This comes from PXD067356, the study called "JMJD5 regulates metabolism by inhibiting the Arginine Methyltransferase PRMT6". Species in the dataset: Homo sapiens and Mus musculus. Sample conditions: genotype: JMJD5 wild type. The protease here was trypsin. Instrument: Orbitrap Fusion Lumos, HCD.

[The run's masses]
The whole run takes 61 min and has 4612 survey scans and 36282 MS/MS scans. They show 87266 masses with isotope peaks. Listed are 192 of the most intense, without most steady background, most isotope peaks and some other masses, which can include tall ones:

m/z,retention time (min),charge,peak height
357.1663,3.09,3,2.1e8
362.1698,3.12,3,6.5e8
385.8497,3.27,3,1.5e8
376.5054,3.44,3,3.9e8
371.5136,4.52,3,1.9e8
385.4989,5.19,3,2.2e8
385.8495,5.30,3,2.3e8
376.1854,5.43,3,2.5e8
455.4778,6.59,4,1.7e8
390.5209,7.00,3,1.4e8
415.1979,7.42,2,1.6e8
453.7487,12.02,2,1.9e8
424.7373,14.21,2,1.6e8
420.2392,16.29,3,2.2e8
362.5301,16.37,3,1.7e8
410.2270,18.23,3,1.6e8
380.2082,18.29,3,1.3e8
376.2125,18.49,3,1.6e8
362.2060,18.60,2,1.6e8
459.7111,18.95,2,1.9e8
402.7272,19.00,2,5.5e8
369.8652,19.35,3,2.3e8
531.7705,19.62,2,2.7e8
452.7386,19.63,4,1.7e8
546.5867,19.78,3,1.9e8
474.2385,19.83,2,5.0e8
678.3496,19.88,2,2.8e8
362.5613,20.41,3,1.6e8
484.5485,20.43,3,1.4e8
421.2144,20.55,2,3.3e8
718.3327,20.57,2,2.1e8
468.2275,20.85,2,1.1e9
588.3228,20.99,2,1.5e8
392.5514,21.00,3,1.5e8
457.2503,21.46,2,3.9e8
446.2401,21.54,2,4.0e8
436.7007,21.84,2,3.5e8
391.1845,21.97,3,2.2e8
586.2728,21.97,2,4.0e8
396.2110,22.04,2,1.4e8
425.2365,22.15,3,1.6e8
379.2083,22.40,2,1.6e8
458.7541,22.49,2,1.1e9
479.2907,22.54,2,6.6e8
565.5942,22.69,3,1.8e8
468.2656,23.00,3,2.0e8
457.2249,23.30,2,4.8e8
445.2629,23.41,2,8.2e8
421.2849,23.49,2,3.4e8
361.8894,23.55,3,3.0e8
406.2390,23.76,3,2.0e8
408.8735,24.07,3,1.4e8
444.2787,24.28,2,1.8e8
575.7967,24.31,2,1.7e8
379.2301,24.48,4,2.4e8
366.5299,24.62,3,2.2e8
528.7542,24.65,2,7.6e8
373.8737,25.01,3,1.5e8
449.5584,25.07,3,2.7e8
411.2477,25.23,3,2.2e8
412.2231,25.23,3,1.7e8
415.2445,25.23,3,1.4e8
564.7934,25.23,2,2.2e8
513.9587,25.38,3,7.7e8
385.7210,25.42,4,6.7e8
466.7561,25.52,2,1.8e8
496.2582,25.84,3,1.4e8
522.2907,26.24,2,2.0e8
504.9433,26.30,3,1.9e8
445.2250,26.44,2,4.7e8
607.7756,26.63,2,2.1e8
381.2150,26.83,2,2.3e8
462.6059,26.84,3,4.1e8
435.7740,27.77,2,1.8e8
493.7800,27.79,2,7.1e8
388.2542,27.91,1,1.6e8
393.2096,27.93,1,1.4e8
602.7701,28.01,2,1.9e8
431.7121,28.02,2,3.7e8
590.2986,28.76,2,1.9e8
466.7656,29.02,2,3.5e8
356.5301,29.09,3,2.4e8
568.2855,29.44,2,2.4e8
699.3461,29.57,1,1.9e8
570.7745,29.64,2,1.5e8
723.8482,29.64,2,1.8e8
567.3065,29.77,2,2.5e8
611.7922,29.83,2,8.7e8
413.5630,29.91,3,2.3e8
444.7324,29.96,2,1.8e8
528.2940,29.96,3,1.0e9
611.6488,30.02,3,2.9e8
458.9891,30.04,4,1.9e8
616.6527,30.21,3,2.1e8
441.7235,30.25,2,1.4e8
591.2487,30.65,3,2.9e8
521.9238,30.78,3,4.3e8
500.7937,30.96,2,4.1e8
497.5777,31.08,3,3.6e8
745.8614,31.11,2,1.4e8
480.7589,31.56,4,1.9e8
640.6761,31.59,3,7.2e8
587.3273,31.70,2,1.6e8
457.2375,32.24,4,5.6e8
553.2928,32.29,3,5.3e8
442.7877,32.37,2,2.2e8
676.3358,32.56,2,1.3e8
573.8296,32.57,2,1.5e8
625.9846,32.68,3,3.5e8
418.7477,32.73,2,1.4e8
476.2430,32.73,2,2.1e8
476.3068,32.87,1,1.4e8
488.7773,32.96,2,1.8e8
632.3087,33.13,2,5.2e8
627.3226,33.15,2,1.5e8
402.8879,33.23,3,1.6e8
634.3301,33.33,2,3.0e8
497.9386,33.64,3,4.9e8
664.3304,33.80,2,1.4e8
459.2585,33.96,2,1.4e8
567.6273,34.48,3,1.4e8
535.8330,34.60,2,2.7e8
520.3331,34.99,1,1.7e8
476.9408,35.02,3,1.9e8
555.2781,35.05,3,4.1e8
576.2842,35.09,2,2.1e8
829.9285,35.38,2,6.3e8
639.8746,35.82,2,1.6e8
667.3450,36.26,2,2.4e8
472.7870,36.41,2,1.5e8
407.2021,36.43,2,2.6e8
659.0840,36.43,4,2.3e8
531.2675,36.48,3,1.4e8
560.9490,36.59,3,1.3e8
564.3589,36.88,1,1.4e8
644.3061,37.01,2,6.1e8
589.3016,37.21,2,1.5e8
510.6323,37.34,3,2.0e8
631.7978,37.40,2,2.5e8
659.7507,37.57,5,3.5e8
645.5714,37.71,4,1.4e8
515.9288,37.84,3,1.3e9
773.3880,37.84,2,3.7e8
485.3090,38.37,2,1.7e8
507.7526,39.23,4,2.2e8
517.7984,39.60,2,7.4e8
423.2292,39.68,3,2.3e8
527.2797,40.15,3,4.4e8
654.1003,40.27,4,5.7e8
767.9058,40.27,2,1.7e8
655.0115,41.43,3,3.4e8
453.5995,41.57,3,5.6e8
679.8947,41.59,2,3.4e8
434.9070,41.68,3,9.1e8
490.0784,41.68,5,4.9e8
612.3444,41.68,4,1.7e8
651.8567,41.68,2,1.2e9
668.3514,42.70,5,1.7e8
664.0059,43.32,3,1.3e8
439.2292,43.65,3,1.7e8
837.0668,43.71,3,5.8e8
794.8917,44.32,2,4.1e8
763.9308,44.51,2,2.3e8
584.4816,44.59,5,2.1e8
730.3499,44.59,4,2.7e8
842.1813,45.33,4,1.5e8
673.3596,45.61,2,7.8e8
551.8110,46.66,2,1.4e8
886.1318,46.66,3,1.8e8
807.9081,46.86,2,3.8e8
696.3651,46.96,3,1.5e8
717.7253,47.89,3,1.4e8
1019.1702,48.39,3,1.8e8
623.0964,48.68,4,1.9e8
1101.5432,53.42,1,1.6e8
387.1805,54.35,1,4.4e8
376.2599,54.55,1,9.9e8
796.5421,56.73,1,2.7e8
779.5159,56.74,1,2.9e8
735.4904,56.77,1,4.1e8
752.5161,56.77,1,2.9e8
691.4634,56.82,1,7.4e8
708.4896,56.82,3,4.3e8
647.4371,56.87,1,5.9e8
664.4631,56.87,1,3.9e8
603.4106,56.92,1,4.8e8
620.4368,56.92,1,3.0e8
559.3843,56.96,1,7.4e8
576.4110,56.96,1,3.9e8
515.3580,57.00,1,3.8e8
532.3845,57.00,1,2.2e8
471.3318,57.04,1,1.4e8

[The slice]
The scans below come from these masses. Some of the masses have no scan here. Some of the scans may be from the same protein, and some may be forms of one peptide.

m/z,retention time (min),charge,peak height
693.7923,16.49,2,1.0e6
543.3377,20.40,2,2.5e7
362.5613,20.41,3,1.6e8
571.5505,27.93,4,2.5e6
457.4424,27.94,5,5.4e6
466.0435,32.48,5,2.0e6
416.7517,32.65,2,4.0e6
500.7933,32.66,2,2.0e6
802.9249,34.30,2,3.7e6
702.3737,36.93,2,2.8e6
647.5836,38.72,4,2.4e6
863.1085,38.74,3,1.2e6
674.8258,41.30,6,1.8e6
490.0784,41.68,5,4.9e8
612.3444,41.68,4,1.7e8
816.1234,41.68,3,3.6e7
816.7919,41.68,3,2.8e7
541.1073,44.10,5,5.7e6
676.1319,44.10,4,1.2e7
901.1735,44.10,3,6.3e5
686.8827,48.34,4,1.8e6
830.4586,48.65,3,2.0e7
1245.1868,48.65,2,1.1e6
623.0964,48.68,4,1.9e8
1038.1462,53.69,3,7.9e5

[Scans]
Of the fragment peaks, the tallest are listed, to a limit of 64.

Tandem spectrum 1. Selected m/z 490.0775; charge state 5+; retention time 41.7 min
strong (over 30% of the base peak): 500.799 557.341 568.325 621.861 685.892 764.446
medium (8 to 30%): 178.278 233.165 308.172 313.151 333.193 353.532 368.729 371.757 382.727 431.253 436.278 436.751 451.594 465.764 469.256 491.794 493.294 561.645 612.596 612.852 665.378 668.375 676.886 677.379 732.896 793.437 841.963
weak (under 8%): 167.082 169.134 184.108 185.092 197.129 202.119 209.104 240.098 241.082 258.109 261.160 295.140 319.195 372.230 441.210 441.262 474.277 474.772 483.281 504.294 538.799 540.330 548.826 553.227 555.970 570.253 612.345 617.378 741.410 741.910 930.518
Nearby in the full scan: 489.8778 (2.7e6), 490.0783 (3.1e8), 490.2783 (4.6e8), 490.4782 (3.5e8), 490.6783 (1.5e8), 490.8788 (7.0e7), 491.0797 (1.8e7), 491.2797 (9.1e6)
Fragment annotation:
y6++: 371.757
y7++ +E: 436.278
y8++ +E: 500.799
y9++ +I: 557.341
y10++ +E: 621.861
y11++ +Q: 685.892
y13++ +SQ: 793.437
y14++ +P: 841.963
y14+++: 561.645
b2 +FI: 261.160
b4 +AH: 469.256
b5 +V: 568.325
b6 +P: 665.378
b6++: 333.193
b7 +V: 764.446
b7++: 382.727
b8++ +P: 431.253
b9++ +S: 474.772
b10++ +Q: 538.799
y8-H2O++: 491.794
y9-NH3++: 548.826
y10-H2O++: 612.852
y11-H2O++: 676.886
y11-NH3++: 677.379
y12-NH3++: 741.410
b9-H2O: 930.518
b9-H2O++: 465.764
a2: 233.165
a4: 441.262
a5: 540.330
precursor++++: 612.345
internal-PS-H2O: 167.082
internal-VP-CO: 169.134
internal-PS: 185.092
internal-VP: 197.129
internal-AH: 209.104
internal-QE-H2O: 240.098
internal-QE: 258.109
internal-PSQ-H2O: 295.140
internal-AHV: 308.172
internal-PSQ: 313.151
internal-PSQQ: 441.210
internal-PSQQE: 570.253
precursor++++ isotope: 612.596
y12-NH3++ isotope: 741.910
Best match: FIAHVPVPSQQEIEEALVRRK, 99%

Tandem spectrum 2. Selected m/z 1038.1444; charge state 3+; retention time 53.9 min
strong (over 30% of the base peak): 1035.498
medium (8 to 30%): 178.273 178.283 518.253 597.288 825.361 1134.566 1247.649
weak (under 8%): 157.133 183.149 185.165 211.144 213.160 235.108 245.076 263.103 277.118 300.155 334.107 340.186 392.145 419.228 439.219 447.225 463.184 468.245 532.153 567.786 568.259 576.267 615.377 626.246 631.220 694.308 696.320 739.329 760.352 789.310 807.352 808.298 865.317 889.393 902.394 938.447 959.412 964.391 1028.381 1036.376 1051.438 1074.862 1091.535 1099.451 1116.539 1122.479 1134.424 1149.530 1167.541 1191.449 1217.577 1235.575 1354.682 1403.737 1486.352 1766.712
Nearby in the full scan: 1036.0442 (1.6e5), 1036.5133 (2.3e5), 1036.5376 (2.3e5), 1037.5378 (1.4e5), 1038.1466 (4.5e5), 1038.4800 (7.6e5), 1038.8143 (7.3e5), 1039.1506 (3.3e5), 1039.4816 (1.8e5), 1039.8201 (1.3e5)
Fragment annotation:
y3 +YEK: 439.219
y4 +E: 568.259
y5 +Q: 696.320
y6 +E: 825.361
y7 +L: 938.447
y8 +P: 1035.498
y8++: 518.253
y9 +V: 1134.566
y9++: 567.786
y10 +I: 1247.649
y12 +GV: 1403.737
b3 +AID: 300.155
b4 +F: 447.225
b5 +E: 576.267
b6 +Y: 739.329
b7 +Y: 902.394
b8 +G: 959.412
b9 +Y: 1122.479
b10 +L: 1235.575
b15: 1766.712
y6-H2O: 807.352
a2: 157.133
a4: 419.228
internal-PL-CO: 183.149
internal-VI-CO: 185.165
internal-PL: 211.144
internal-VI: 213.160
internal-DF-CO: 235.108
internal-DE: 245.076
internal-DF: 263.103
internal-FE: 277.118
internal-PLE: 340.186
internal-DFE: 392.145
internal-PLEQ: 468.245
internal-PLEQE: 597.288
internal-PLEQEY: 760.352
Best match: AIDFEYYGYLDEDDGVIVPLEQEYEK, 99%

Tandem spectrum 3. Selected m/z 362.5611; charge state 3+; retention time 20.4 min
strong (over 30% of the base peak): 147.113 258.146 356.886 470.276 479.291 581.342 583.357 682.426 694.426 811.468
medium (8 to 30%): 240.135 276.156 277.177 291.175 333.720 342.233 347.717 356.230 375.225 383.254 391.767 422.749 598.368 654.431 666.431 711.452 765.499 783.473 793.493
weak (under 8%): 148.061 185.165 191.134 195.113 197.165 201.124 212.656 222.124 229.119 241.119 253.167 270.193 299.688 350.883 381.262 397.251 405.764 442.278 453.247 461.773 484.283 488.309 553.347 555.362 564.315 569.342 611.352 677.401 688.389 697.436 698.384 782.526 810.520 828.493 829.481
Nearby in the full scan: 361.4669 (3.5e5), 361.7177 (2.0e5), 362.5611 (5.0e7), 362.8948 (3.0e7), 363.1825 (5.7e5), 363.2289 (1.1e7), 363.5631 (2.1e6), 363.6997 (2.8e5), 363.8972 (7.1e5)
Fragment annotation:
y1 +K: 147.113
y2 +E: 276.156
y3 +V: 375.225
y4 +L: 488.309
y6 +AE: 688.389
y7++ +R: 422.749
y8++ +L: 479.291
b5: 598.368
b5++: 299.688
b6 +L: 711.452
b6++: 356.230
b7 +V: 810.520
b7++: 405.764
y2-H2O: 258.146
b3-NH3: 381.262
b3-NH3++: 191.134
b5-NH3: 581.342
b5-NH3++: 291.175
b6-NH3: 694.426
b6-NH3++: 347.717
b7-NH3: 793.493
b7-NH3++: 397.251
b8-NH3++: 461.773
a7: 782.526
precursor-NH3+++: 356.886
internal-VE-CO: 201.124
internal-VE: 229.119
internal-LR: 270.193
internal-LRAE: 470.276
Best match: KLRAELVEK, 99%

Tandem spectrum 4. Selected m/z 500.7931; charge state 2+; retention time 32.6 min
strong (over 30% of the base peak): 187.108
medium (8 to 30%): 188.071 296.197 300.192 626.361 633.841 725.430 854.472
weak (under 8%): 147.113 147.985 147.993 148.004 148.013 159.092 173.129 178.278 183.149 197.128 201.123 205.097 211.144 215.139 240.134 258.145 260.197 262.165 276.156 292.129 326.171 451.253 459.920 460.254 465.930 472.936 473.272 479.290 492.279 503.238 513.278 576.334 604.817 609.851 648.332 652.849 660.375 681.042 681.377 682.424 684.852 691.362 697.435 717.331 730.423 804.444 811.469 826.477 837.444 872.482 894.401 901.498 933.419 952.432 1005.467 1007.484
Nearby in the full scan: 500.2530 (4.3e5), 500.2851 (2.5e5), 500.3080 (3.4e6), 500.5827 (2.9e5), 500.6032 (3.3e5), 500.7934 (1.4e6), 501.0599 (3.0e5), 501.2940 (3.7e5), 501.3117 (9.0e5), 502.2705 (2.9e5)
Relative to scan 3, the neutral mass is about 85.09 Da lighter. Recurring here: scan 3's y1 and y2. Moved by the same mass: that scan's b5 to 513.278 (b4 here), b6 to 626.361 (b5 here), b7 to 725.430 (b6 here).
Fragment annotation:
y1 +K: 147.113
y2 +E: 276.156
b4: 513.278
b5 +L: 626.361
b6 +V: 725.430
b7 +E: 854.472
y2-H2O: 258.145
y7-H2O: 826.477
b7-NH3: 837.444
a6: 697.435
precursor-NH3++: 492.279
Best match: [Carbamyl]-LRAELVEK, 80% or other, 20%

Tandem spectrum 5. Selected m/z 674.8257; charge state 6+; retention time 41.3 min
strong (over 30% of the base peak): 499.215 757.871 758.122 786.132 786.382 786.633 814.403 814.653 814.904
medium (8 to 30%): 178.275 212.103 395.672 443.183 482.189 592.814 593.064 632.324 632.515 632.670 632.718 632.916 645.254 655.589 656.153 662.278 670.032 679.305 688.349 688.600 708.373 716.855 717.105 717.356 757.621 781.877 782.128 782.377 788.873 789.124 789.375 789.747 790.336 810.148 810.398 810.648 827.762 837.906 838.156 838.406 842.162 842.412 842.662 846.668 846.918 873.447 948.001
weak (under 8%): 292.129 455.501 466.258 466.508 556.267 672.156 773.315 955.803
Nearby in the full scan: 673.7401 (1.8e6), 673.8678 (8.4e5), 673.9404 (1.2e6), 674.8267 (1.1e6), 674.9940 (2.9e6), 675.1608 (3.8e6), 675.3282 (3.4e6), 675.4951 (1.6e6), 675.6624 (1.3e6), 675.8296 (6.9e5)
Fragment annotation:
y16++: 948.001
y17+++ +I: 670.032
y18+++ +D: 708.373
y20+++ +PF: 789.747
y21+++ +N: 827.762
y22+++ +H: 873.447
b2 +NP: 212.103
b5 +TDA: 499.215
b6 +Y: 662.278
b7 +Q: 790.336
b5-NH3: 482.189
b6-NH3: 645.254
b7-NH3: 773.315
Best match: NPTDAYQLNYDMHNPFDIC[Carbamidomethyl]AASYRPIYRGKPVEK, 90%

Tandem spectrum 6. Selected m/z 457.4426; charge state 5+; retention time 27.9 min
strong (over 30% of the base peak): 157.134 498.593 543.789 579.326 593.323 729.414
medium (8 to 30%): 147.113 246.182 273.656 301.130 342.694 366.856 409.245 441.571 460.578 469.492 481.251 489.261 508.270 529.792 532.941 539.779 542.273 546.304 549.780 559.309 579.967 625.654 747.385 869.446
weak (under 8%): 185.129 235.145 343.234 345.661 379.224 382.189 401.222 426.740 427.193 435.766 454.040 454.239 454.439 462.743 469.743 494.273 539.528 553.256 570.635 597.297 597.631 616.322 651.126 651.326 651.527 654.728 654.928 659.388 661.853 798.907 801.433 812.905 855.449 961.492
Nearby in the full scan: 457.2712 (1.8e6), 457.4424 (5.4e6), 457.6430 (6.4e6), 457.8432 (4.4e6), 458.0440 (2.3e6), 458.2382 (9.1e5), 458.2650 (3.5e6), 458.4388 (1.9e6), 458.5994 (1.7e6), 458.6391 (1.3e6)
Fragment annotation:
y1 +K: 147.113
y2 +V: 246.182
y3 +Y: 409.245
y4 +H: 546.304
y4++: 273.656
y5 +L: 659.388
y8 +GNM: 961.492
y8++: 481.251
y9++ +H: 549.780
y9+++: 366.856
b5++: 342.694
b7++ +PA: 426.740
b8++ +Y: 508.270
b9++ +A: 543.789
b10++ +V: 593.323
b11++ +H: 661.853
b11+++: 441.571
b12+++ +G: 460.578
b13++ +N: 747.385
b13+++: 498.593
b14++ +M: 812.905
b14+++: 542.273
b15++ +L: 869.446
b15+++: 579.967
b16+++ +H: 625.654
precursor-NH3^5: 454.040
internal-HY: 301.130
internal-MLH: 382.189
internal-ERPA: 454.239
Best match: LERERPAYAVHGNMLHYVK, 99%

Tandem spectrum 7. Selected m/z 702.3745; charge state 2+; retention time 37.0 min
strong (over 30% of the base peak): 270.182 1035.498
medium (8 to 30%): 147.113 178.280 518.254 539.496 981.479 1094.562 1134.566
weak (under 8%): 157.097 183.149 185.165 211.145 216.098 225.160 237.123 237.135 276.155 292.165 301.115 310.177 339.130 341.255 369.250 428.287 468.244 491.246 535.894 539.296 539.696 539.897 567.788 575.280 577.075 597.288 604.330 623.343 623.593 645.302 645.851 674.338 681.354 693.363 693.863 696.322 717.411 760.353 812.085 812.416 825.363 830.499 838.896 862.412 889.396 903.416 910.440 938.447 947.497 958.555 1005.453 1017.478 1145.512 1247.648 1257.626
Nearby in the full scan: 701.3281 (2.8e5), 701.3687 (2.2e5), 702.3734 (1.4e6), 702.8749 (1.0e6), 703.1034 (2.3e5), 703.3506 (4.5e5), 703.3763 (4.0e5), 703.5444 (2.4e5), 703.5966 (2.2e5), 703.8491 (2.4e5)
Relative to scan 2, this peptide measures about 1708.68 Da lighter. Recurring here: scan 2's y5, y6, y7, y8, y8++, y9, y9++ and y10.
Fragment annotation:
y1 +K: 147.113
y2 +E: 276.155
y5 +QEY: 696.322
y6 +E: 825.363
y7 +L: 938.447
y8 +P: 1035.498
y8++: 518.254
y9 +V: 1134.566
y9++: 567.788
y10 +I: 1247.648
b2 +GV: 157.097
b3 +I: 270.182
b4 +V: 369.250
b11: 1257.626
a4: 341.255
precursor-H2O++: 693.363
precursor-NH3++: 693.863
internal-PL-CO: 183.149
internal-PL: 211.145
internal-PLEQ: 468.244
internal-PLEQE: 597.288
internal-PLEQEY: 760.353
Best match: GVIVPLEQEYEK, 99%

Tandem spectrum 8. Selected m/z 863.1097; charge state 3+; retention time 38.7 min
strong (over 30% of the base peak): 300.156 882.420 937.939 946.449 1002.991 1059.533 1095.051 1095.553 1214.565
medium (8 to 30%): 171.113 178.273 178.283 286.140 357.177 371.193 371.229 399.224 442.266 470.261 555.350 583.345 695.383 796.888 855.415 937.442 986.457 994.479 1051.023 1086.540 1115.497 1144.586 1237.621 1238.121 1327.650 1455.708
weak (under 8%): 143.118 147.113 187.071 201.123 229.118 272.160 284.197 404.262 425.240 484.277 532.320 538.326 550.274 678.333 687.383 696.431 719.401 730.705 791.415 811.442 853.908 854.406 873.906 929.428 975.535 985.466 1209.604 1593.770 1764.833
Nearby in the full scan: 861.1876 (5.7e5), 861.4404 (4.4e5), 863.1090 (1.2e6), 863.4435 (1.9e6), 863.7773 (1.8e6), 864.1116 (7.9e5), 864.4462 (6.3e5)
Fragment annotation:
y1 +K: 147.113
y3 +RT: 404.262
y4 +Q: 532.320
y5 +Y: 695.383
y6 +C[Carbamidomethyl]: 855.415
y7 +M: 986.457
y8 +E: 1115.497
y9 +V: 1214.565
y10 +I: 1327.650
y11 +Q: 1455.708
y12++ +H: 796.888
y13++ +N: 853.908
y14++ +G: 882.420
y15++ +Q: 946.449
y16++ +L: 1002.991
y17++ +L: 1059.533
y18++ +A: 1095.051
y19++ +V: 1144.586
y21++ +GE: 1237.621
b2 +LG: 171.113
b3 +E: 300.156
b4 +V: 399.224
b5 +A: 470.261
b6 +L: 583.345
b7 +L: 696.431
b13++: 687.383
y14-NH3++: 873.906
y15-H2O++: 937.442
y15-NH3++: 937.939
y16-NH3++: 994.479
y17-NH3++: 1051.023
y18-NH3++: 1086.540
a2: 143.118
a3: 272.160
a4: 371.229
a5: 442.266
a6: 555.350
internal-GE: 187.071
internal-EV-CO: 201.123
internal-EV: 229.118
internal-VAL: 284.197
internal-GEV: 286.140
internal-GEVA: 357.177
y13++ isotope: 854.406
y18++ isotope: 1095.553
y21++ isotope: 1238.121
Best match: LGEVALLQGNHQIVEMC[Carbamidomethyl]YQRTK, 99%

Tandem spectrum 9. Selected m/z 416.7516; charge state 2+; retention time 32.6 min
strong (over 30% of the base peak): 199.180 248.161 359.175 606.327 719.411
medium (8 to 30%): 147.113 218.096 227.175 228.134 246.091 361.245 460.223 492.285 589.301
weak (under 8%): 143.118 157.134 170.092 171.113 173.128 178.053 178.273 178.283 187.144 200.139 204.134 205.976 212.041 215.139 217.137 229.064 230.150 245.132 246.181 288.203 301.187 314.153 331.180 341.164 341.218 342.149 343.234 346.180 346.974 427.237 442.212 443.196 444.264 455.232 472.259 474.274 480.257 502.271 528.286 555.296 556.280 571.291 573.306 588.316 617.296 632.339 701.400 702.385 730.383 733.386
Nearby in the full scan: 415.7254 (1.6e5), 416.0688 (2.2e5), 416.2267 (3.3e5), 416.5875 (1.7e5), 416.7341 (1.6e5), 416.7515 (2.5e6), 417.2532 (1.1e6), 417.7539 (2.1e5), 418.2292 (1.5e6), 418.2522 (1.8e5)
Fragment annotation:
y1 +K: 147.113
y2 +T: 248.161
y3 +L: 361.245
y4 +M: 492.285
y5 +N: 606.327
y6 +L: 719.411
b2 +IL: 227.175
b3 +N: 341.218
b4 +M: 472.259
y2-H2O: 230.150
y3-H2O: 343.234
y4-H2O: 474.274
y5-H2O: 588.316
y5-NH3: 589.301
y6-H2O: 701.400
y6-NH3: 702.385
b4-NH3: 455.232
a2: 199.180
a4: 444.264
internal-LT-CO: 187.144
internal-LN-CO: 200.139
internal-LT: 215.139
internal-ML-CO: 217.137
internal-NM-CO: 218.096
internal-LN: 228.134
internal-ML: 245.132
internal-NM: 246.091
internal-MLT: 346.180
internal-LNM: 359.175
internal-NMLT: 460.223
Best match: ILNMLTK, 99%

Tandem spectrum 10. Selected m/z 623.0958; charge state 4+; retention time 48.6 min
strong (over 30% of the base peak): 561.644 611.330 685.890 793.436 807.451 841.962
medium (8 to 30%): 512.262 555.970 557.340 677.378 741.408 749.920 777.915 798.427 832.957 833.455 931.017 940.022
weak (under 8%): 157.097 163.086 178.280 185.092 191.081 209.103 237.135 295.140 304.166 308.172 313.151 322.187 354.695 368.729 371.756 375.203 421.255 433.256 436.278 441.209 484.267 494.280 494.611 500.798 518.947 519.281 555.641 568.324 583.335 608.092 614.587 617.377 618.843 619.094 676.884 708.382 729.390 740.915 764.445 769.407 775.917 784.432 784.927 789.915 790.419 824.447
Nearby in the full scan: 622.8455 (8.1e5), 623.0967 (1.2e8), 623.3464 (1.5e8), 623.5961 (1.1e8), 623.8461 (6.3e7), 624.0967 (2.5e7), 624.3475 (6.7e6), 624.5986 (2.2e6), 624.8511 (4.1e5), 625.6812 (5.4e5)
Compared with scan 1, the neutral mass is about 43.00 Da heavier. The peaks in common include scan 1's y6++, y7++, y8++, y9++, y11++, y13++, y14++ and y14+++. Moved by the same mass, divided by the ion's charge: scan 1's b2 to 304.166, b4 to 512.262, b5 to 611.330, b6 to 708.382, b6++ to 354.695.
Fragment annotation:
y6++: 371.756
y7++ +E: 436.278
y8++ +E: 500.798
y9++ +I: 557.340
y11++ +QE: 685.890
y12++ +Q: 749.920
y13++ +S: 793.436
y14++ +P: 841.962
y14+++: 561.644
y16++ +PV: 940.022
b1 +[Carbamyl]-F: 191.081
b2 +I: 304.166
b3 +A: 375.203
b4 +H: 512.262
b5 +V: 611.330
b6 +P: 708.382
b6++: 354.695
b7 +V: 807.451
y11-H2O++: 676.884
y11-NH3++: 677.378
y12-H2O++: 740.915
y12-NH3++: 741.408
y13-H2O++: 784.432
y13-NH3++: 784.927
y14-H2O++: 832.957
y14-NH3++: 833.455
y16-H2O++: 931.017
a1: 163.086
a4: 484.267
a5: 583.335
precursor-NH3++++: 618.843
internal-PS-CO: 157.097
internal-PS: 185.092
internal-AH: 209.103
internal-HV: 237.135
internal-PSQ-H2O: 295.140
internal-AHV: 308.172
internal-PSQ: 313.151
internal-IAH: 322.187
internal-IAHV: 421.255
internal-HVPV: 433.256
internal-PSQQ: 441.209
precursor-NH3++++ isotope: 619.094
Best match: [Carbamyl]-FIAHVPVPSQQEIEEALVRRK, 85% or other, 15%

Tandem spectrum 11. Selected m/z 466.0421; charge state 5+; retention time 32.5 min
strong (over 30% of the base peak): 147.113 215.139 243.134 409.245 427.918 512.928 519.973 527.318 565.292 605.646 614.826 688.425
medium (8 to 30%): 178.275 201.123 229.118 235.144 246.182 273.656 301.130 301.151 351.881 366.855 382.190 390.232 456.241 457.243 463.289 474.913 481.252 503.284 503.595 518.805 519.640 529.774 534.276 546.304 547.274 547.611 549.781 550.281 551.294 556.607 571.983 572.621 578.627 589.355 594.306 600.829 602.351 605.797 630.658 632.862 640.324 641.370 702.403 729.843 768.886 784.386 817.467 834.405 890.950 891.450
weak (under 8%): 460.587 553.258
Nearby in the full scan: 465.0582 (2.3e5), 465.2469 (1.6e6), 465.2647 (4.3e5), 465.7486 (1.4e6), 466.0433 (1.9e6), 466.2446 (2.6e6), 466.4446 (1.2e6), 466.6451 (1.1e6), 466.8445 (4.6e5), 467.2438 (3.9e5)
Fragment annotation:
y1 +K: 147.113
y2 +V: 246.182
y3 +Y: 409.245
y4 +H: 546.304
y4++: 273.656
y8++: 481.252
y9++ +H: 549.781
y9+++: 366.855
b5+++: 243.134
b8++ +PAY: 529.774
b9++ +A: 565.292
b10++ +V: 614.826
b12+++ +HG: 474.913
b13++ +N: 768.886
b13+++: 512.928
b14++ +M: 834.405
b14+++: 556.607
b15++ +L: 890.950
b15+++: 594.306
internal-MLH: 382.190
y9++ isotope: 550.281
b15++ isotope: 891.450
Best match: [Carbamyl]-LERERPAYAVHGNMLHYVK, 40% or other, 60%

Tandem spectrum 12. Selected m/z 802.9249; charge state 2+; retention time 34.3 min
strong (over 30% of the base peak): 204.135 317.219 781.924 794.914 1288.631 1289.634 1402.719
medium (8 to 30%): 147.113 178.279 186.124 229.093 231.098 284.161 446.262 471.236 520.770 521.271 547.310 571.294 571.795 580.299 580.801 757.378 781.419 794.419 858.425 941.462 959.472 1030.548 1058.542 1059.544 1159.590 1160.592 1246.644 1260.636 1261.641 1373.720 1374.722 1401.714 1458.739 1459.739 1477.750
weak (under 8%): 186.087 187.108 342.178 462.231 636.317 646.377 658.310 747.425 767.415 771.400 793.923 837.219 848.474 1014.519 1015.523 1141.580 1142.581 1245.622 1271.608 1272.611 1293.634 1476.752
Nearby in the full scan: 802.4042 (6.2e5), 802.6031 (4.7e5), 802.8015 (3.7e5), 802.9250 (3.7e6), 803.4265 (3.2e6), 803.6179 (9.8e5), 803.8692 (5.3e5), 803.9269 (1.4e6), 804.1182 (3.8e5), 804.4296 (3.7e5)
Fragment annotation:
y1 +K: 147.113
y2 +G: 204.135
y3 +I: 317.219
y4 +E: 446.262
y5 +T: 547.310
y6 +V: 646.377
y7 +T: 747.425
y8 +T: 848.474
b2 +[Carbamyl]-GQ: 229.093
b3 +I: 342.178
b5 +C[Carbamidomethyl]R: 658.310
b6 +V: 757.378
b7 +T: 858.425
b8 +T: 959.472
b9 +V: 1058.542
b10 +T: 1159.590
b10++: 580.299
b11 +E: 1288.631
b12 +I: 1401.714
b13 +G: 1458.739
y2-H2O: 186.124
y2-NH3: 187.108
y11-NH3: 1246.644
b8-H2O: 941.462
b8-H2O++: 471.236
b9-H2O++: 520.770
b10-H2O: 1141.580
b10-H2O++: 571.294
b11-NH3: 1271.608
a9: 1030.548
a11: 1260.636
a12: 1373.720
precursor-H2O++: 793.923
precursor-NH3++: 794.419
internal-TE: 231.098
b10-H2O++ isotope: 571.795
b10++ isotope: 580.801
precursor-NH3++ isotope: 794.914
b9 isotope: 1059.544
b10-H2O isotope: 1142.581
b10 isotope: 1160.592
a11 isotope: 1261.641
b11-NH3 isotope: 1272.611
b11 isotope: 1289.634
a12 isotope: 1374.722
Best match: [Carbamyl]-GQIC[Carbamidomethyl]RVTTVTEIGK, 85% or other, 15%

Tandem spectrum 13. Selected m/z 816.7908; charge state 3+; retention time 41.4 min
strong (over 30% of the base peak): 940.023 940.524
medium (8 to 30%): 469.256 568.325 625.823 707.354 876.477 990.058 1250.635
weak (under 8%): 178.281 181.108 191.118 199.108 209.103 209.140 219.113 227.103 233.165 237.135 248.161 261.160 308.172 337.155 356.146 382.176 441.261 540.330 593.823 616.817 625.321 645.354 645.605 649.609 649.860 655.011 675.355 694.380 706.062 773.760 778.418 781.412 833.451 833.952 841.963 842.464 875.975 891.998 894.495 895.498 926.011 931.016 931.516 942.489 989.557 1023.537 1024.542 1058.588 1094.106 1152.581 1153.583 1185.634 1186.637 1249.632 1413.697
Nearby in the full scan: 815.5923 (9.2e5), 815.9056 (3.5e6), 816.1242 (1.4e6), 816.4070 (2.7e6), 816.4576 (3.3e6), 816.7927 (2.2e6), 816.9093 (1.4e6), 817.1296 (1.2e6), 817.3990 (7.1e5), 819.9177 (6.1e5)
Fragment annotation:
y14++: 841.963
y16++ +PV: 940.023
y17++ +V: 989.557
b2 +FI: 261.160
b4 +AH: 469.256
b5 +V: 568.325
y14-NH3++: 833.451
y16-H2O++: 931.016
y16-NH3++: 931.516
b10-H2O: 1058.588
b11-H2O: 1186.637
b11-H2O++: 593.823
a2: 233.165
a4: 441.261
a5: 540.330
internal-AHV: 308.172
y14-NH3++ isotope: 833.952
y14++ isotope: 842.464
y16++ isotope: 940.524
y17++ isotope: 990.058
Best match: FIAHVPVPSQQEIEEALVRRK with an M+2 precursor, 45% or FIAHVPVPSQQ[Deamidated]EIEEALVRRK with an M+1 precursor, 5% or FIAHVPVPSQ[Deamidated]QEIEEALVRRK with an M+1 precursor, 5% or other, 45%

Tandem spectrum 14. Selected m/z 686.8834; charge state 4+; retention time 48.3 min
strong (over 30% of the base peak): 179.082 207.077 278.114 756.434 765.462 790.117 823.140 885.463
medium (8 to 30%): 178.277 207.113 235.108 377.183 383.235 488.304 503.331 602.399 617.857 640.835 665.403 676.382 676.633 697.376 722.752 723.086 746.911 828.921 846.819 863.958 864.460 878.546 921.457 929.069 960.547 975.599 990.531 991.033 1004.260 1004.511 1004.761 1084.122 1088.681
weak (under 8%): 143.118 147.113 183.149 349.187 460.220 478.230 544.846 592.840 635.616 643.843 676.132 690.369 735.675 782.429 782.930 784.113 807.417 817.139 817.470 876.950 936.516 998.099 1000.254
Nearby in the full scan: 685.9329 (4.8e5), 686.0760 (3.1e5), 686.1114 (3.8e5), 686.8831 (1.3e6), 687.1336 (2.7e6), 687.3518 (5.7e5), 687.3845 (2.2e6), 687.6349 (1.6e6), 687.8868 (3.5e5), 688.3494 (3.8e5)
Fragment annotation:
y1 +K: 147.113
y4 +TRV: 503.331
y5 +V: 602.399
y6 +Y: 765.462
y6++: 383.235
y7 +I: 878.546
y8 +P: 975.599
y8++: 488.304
y9 +L: 1088.681
y9++: 544.846
y16++: 929.069
y17+++ +H: 665.403
y19+++ +GD: 722.752
y20+++ +T: 756.434
y21+++ +T: 790.117
y21++++: 592.840
y22+++ +V: 823.140
y23+++ +A: 846.819
b1 +[Carbamyl]-Y: 207.077
b2 +A: 278.114
b3 +V: 377.183
b4 +T: 478.230
b15++: 828.921
b16++ +L: 885.463
b18++ +PI: 990.531
b4-H2O: 460.220
b16-NH3++: 876.950
a1: 179.082
a3: 349.187
y19+++ isotope: 723.086
b18++ isotope: 991.033
Best match: [Carbamyl]-YAVTTGDHGIIRTLDLPIYVTRVK, 90%

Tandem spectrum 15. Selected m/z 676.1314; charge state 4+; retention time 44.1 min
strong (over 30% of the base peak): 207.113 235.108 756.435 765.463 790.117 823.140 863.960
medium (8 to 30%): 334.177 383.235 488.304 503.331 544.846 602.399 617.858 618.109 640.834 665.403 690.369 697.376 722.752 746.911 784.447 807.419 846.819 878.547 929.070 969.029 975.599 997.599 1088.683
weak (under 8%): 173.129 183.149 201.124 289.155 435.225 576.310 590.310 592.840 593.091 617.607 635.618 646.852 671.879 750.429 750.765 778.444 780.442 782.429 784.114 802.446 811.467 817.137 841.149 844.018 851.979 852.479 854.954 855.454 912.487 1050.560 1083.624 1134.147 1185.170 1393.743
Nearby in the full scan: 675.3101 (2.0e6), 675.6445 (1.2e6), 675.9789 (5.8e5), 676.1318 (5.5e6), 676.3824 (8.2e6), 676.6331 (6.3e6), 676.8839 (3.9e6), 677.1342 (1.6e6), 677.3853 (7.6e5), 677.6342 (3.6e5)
Relative to scan 14, the neutral mass is about 43.01 Da lighter. Shared peaks include scan 14's y16++, y17+++, y19+++, y20+++, y21+++, y21++++, y22+++ and y23+++. Moved by the same mass, divided by the ion's charge: scan 14's b2 to 235.108, b3 to 334.177, b4 to 435.225, b15++ to 807.419, b16++ to 863.960.
Fragment annotation:
y4: 503.331
y5 +V: 602.399
y6 +Y: 765.463
y6++: 383.235
y7 +I: 878.547
y8 +P: 975.599
y8++: 488.304
y9 +L: 1088.683
y9++: 544.846
y14++: 844.018
y16++ +GI: 929.070
y17++ +H: 997.599
y17+++: 665.403
y19++ +GD: 1083.624
y19+++: 722.752
y20++ +T: 1134.147
y20+++: 756.435
y21+++ +T: 790.117
y21++++: 592.840
y22+++ +V: 823.140
y22++++: 617.607
y23+++ +A: 846.819
b2 +YA: 235.108
b3 +V: 334.177
b4 +T: 435.225
b15++: 807.419
b16++ +L: 863.960
b16+++: 576.310
b17++ +P: 912.487
b18++ +I: 969.029
b19++ +Y: 1050.560
b23+++: 852.479
b16-H2O++: 854.954
b16-NH3++: 855.454
a2: 207.113
precursor-NH3++++: 671.879
internal-VT-CO: 173.129
internal-VT: 201.124
y21++++ isotope: 593.091
y22++++ isotope: 617.858
y22++++ 2nd isotope: 618.109
Best match: YAVTTGDHGIIRTLDLPIYVTRVK, 99%

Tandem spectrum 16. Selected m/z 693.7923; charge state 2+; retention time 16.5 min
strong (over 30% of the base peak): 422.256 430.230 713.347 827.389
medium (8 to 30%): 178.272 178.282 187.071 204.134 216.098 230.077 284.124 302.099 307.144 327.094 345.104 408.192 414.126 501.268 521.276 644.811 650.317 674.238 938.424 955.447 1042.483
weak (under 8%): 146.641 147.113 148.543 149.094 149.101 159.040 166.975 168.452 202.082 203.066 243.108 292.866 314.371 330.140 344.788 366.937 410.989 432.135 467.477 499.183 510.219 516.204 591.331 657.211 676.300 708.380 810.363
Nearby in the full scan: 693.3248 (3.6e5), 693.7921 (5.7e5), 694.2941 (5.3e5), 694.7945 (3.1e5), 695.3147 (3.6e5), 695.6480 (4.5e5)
Fragment annotation:
y1 +K: 147.113
y2 +G: 204.134
y4 +PE: 430.230
y5 +A: 501.268
y7 +PD: 713.347
y8 +N: 827.389
y9 +Q: 955.447
y10 +S: 1042.483
b1 +[Carbamyl]-D: 159.040
b2 +A: 230.077
b3 +D: 345.104
b4 +S: 432.135
b6 +QN: 674.238
y8-NH3: 810.363
y9-NH3: 938.424
b3-H2O: 327.094
b4-H2O: 414.126
b6-NH3: 657.211
a2: 202.082
internal-AD: 187.071
internal-DS: 203.066
internal-SQ: 216.098
internal-QN: 243.108
internal-PDA: 284.124
internal-SQN: 330.140
internal-PDAPE: 510.219
Best match: [Carbamyl]-DADSQNPDAPEGK, 80% or other, 20%

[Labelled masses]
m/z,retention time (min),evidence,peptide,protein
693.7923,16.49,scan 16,[Carbamyl]-DADSQNPDAPEGK (uncertain),"COPA, if the peptide is right"
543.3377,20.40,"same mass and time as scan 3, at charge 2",KLRAELVEK,ISY1
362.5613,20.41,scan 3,KLRAELVEK,ISY1
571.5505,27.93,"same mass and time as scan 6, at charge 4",LERERPAYAVHGNMLHYVK,COPA
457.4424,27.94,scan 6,LERERPAYAVHGNMLHYVK,COPA
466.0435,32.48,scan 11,[Carbamyl]-LERERPAYAVHGNMLHYVK (only a guess),"COPA, if the peptide is right"
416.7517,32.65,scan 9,ILNMLTK,TAF2
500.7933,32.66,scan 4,[Carbamyl]-LRAELVEK (uncertain),"ISY1, if the peptide is right"
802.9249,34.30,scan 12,[Carbamyl]-GQIC[Carbamidomethyl]RVTTVTEIGK,COPA
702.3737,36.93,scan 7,GVIVPLEQEYEK,ISY1
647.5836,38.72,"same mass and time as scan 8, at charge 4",LGEVALLQGNHQIVEMC[Carbamidomethyl]YQRTK,COPA
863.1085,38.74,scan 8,LGEVALLQGNHQIVEMC[Carbamidomethyl]YQRTK,COPA
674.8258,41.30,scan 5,NPTDAYQLNYDMHNPFDIC[Carbamidomethyl]AASYRPIYRGKPVEK,COPA
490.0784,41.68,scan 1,FIAHVPVPSQQEIEEALVRRK,ISY1
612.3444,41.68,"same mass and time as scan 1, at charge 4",FIAHVPVPSQQEIEEALVRRK,ISY1
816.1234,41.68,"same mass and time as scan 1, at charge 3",FIAHVPVPSQQEIEEALVRRK,ISY1
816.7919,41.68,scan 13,FIAHVPVPSQQEIEEALVRRK with an M+2 precursor (only a guess),"ISY1, if the peptide is right"
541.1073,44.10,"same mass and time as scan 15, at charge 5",YAVTTGDHGIIRTLDLPIYVTRVK,COPA
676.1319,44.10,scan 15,YAVTTGDHGIIRTLDLPIYVTRVK,COPA
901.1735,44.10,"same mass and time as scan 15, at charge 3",YAVTTGDHGIIRTLDLPIYVTRVK,COPA
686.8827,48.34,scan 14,[Carbamyl]-YAVTTGDHGIIRTLDLPIYVTRVK,COPA
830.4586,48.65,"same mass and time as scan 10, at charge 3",[Carbamyl]-FIAHVPVPSQQEIEEALVRRK,ISY1
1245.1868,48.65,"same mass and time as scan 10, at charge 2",[Carbamyl]-FIAHVPVPSQQEIEEALVRRK,ISY1
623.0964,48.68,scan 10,[Carbamyl]-FIAHVPVPSQQEIEEALVRRK,ISY1
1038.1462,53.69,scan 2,AIDFEYYGYLDEDDGVIVPLEQEYEK,ISY1

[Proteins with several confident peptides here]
- Scans 1, 2, 3, 7 and 10: 4 peptides of Pre-mRNA-splicing factor ISY1 homolog (ISY1, Q9ULR0). These scans cover residues 154-188 and 239-259 of its 285 residues. Scans 4 and 13 may belong here too.
- Scans 5, 6, 8, 12, 14 and 15: 5 peptides of Coatomer subunit alpha (COPA, P53621). These scans cover residues 319-337, 551-574, 677-698, 1151-1184 and 1198-1211 of its 1224 residues. Scans 11 and 16 may belong here too.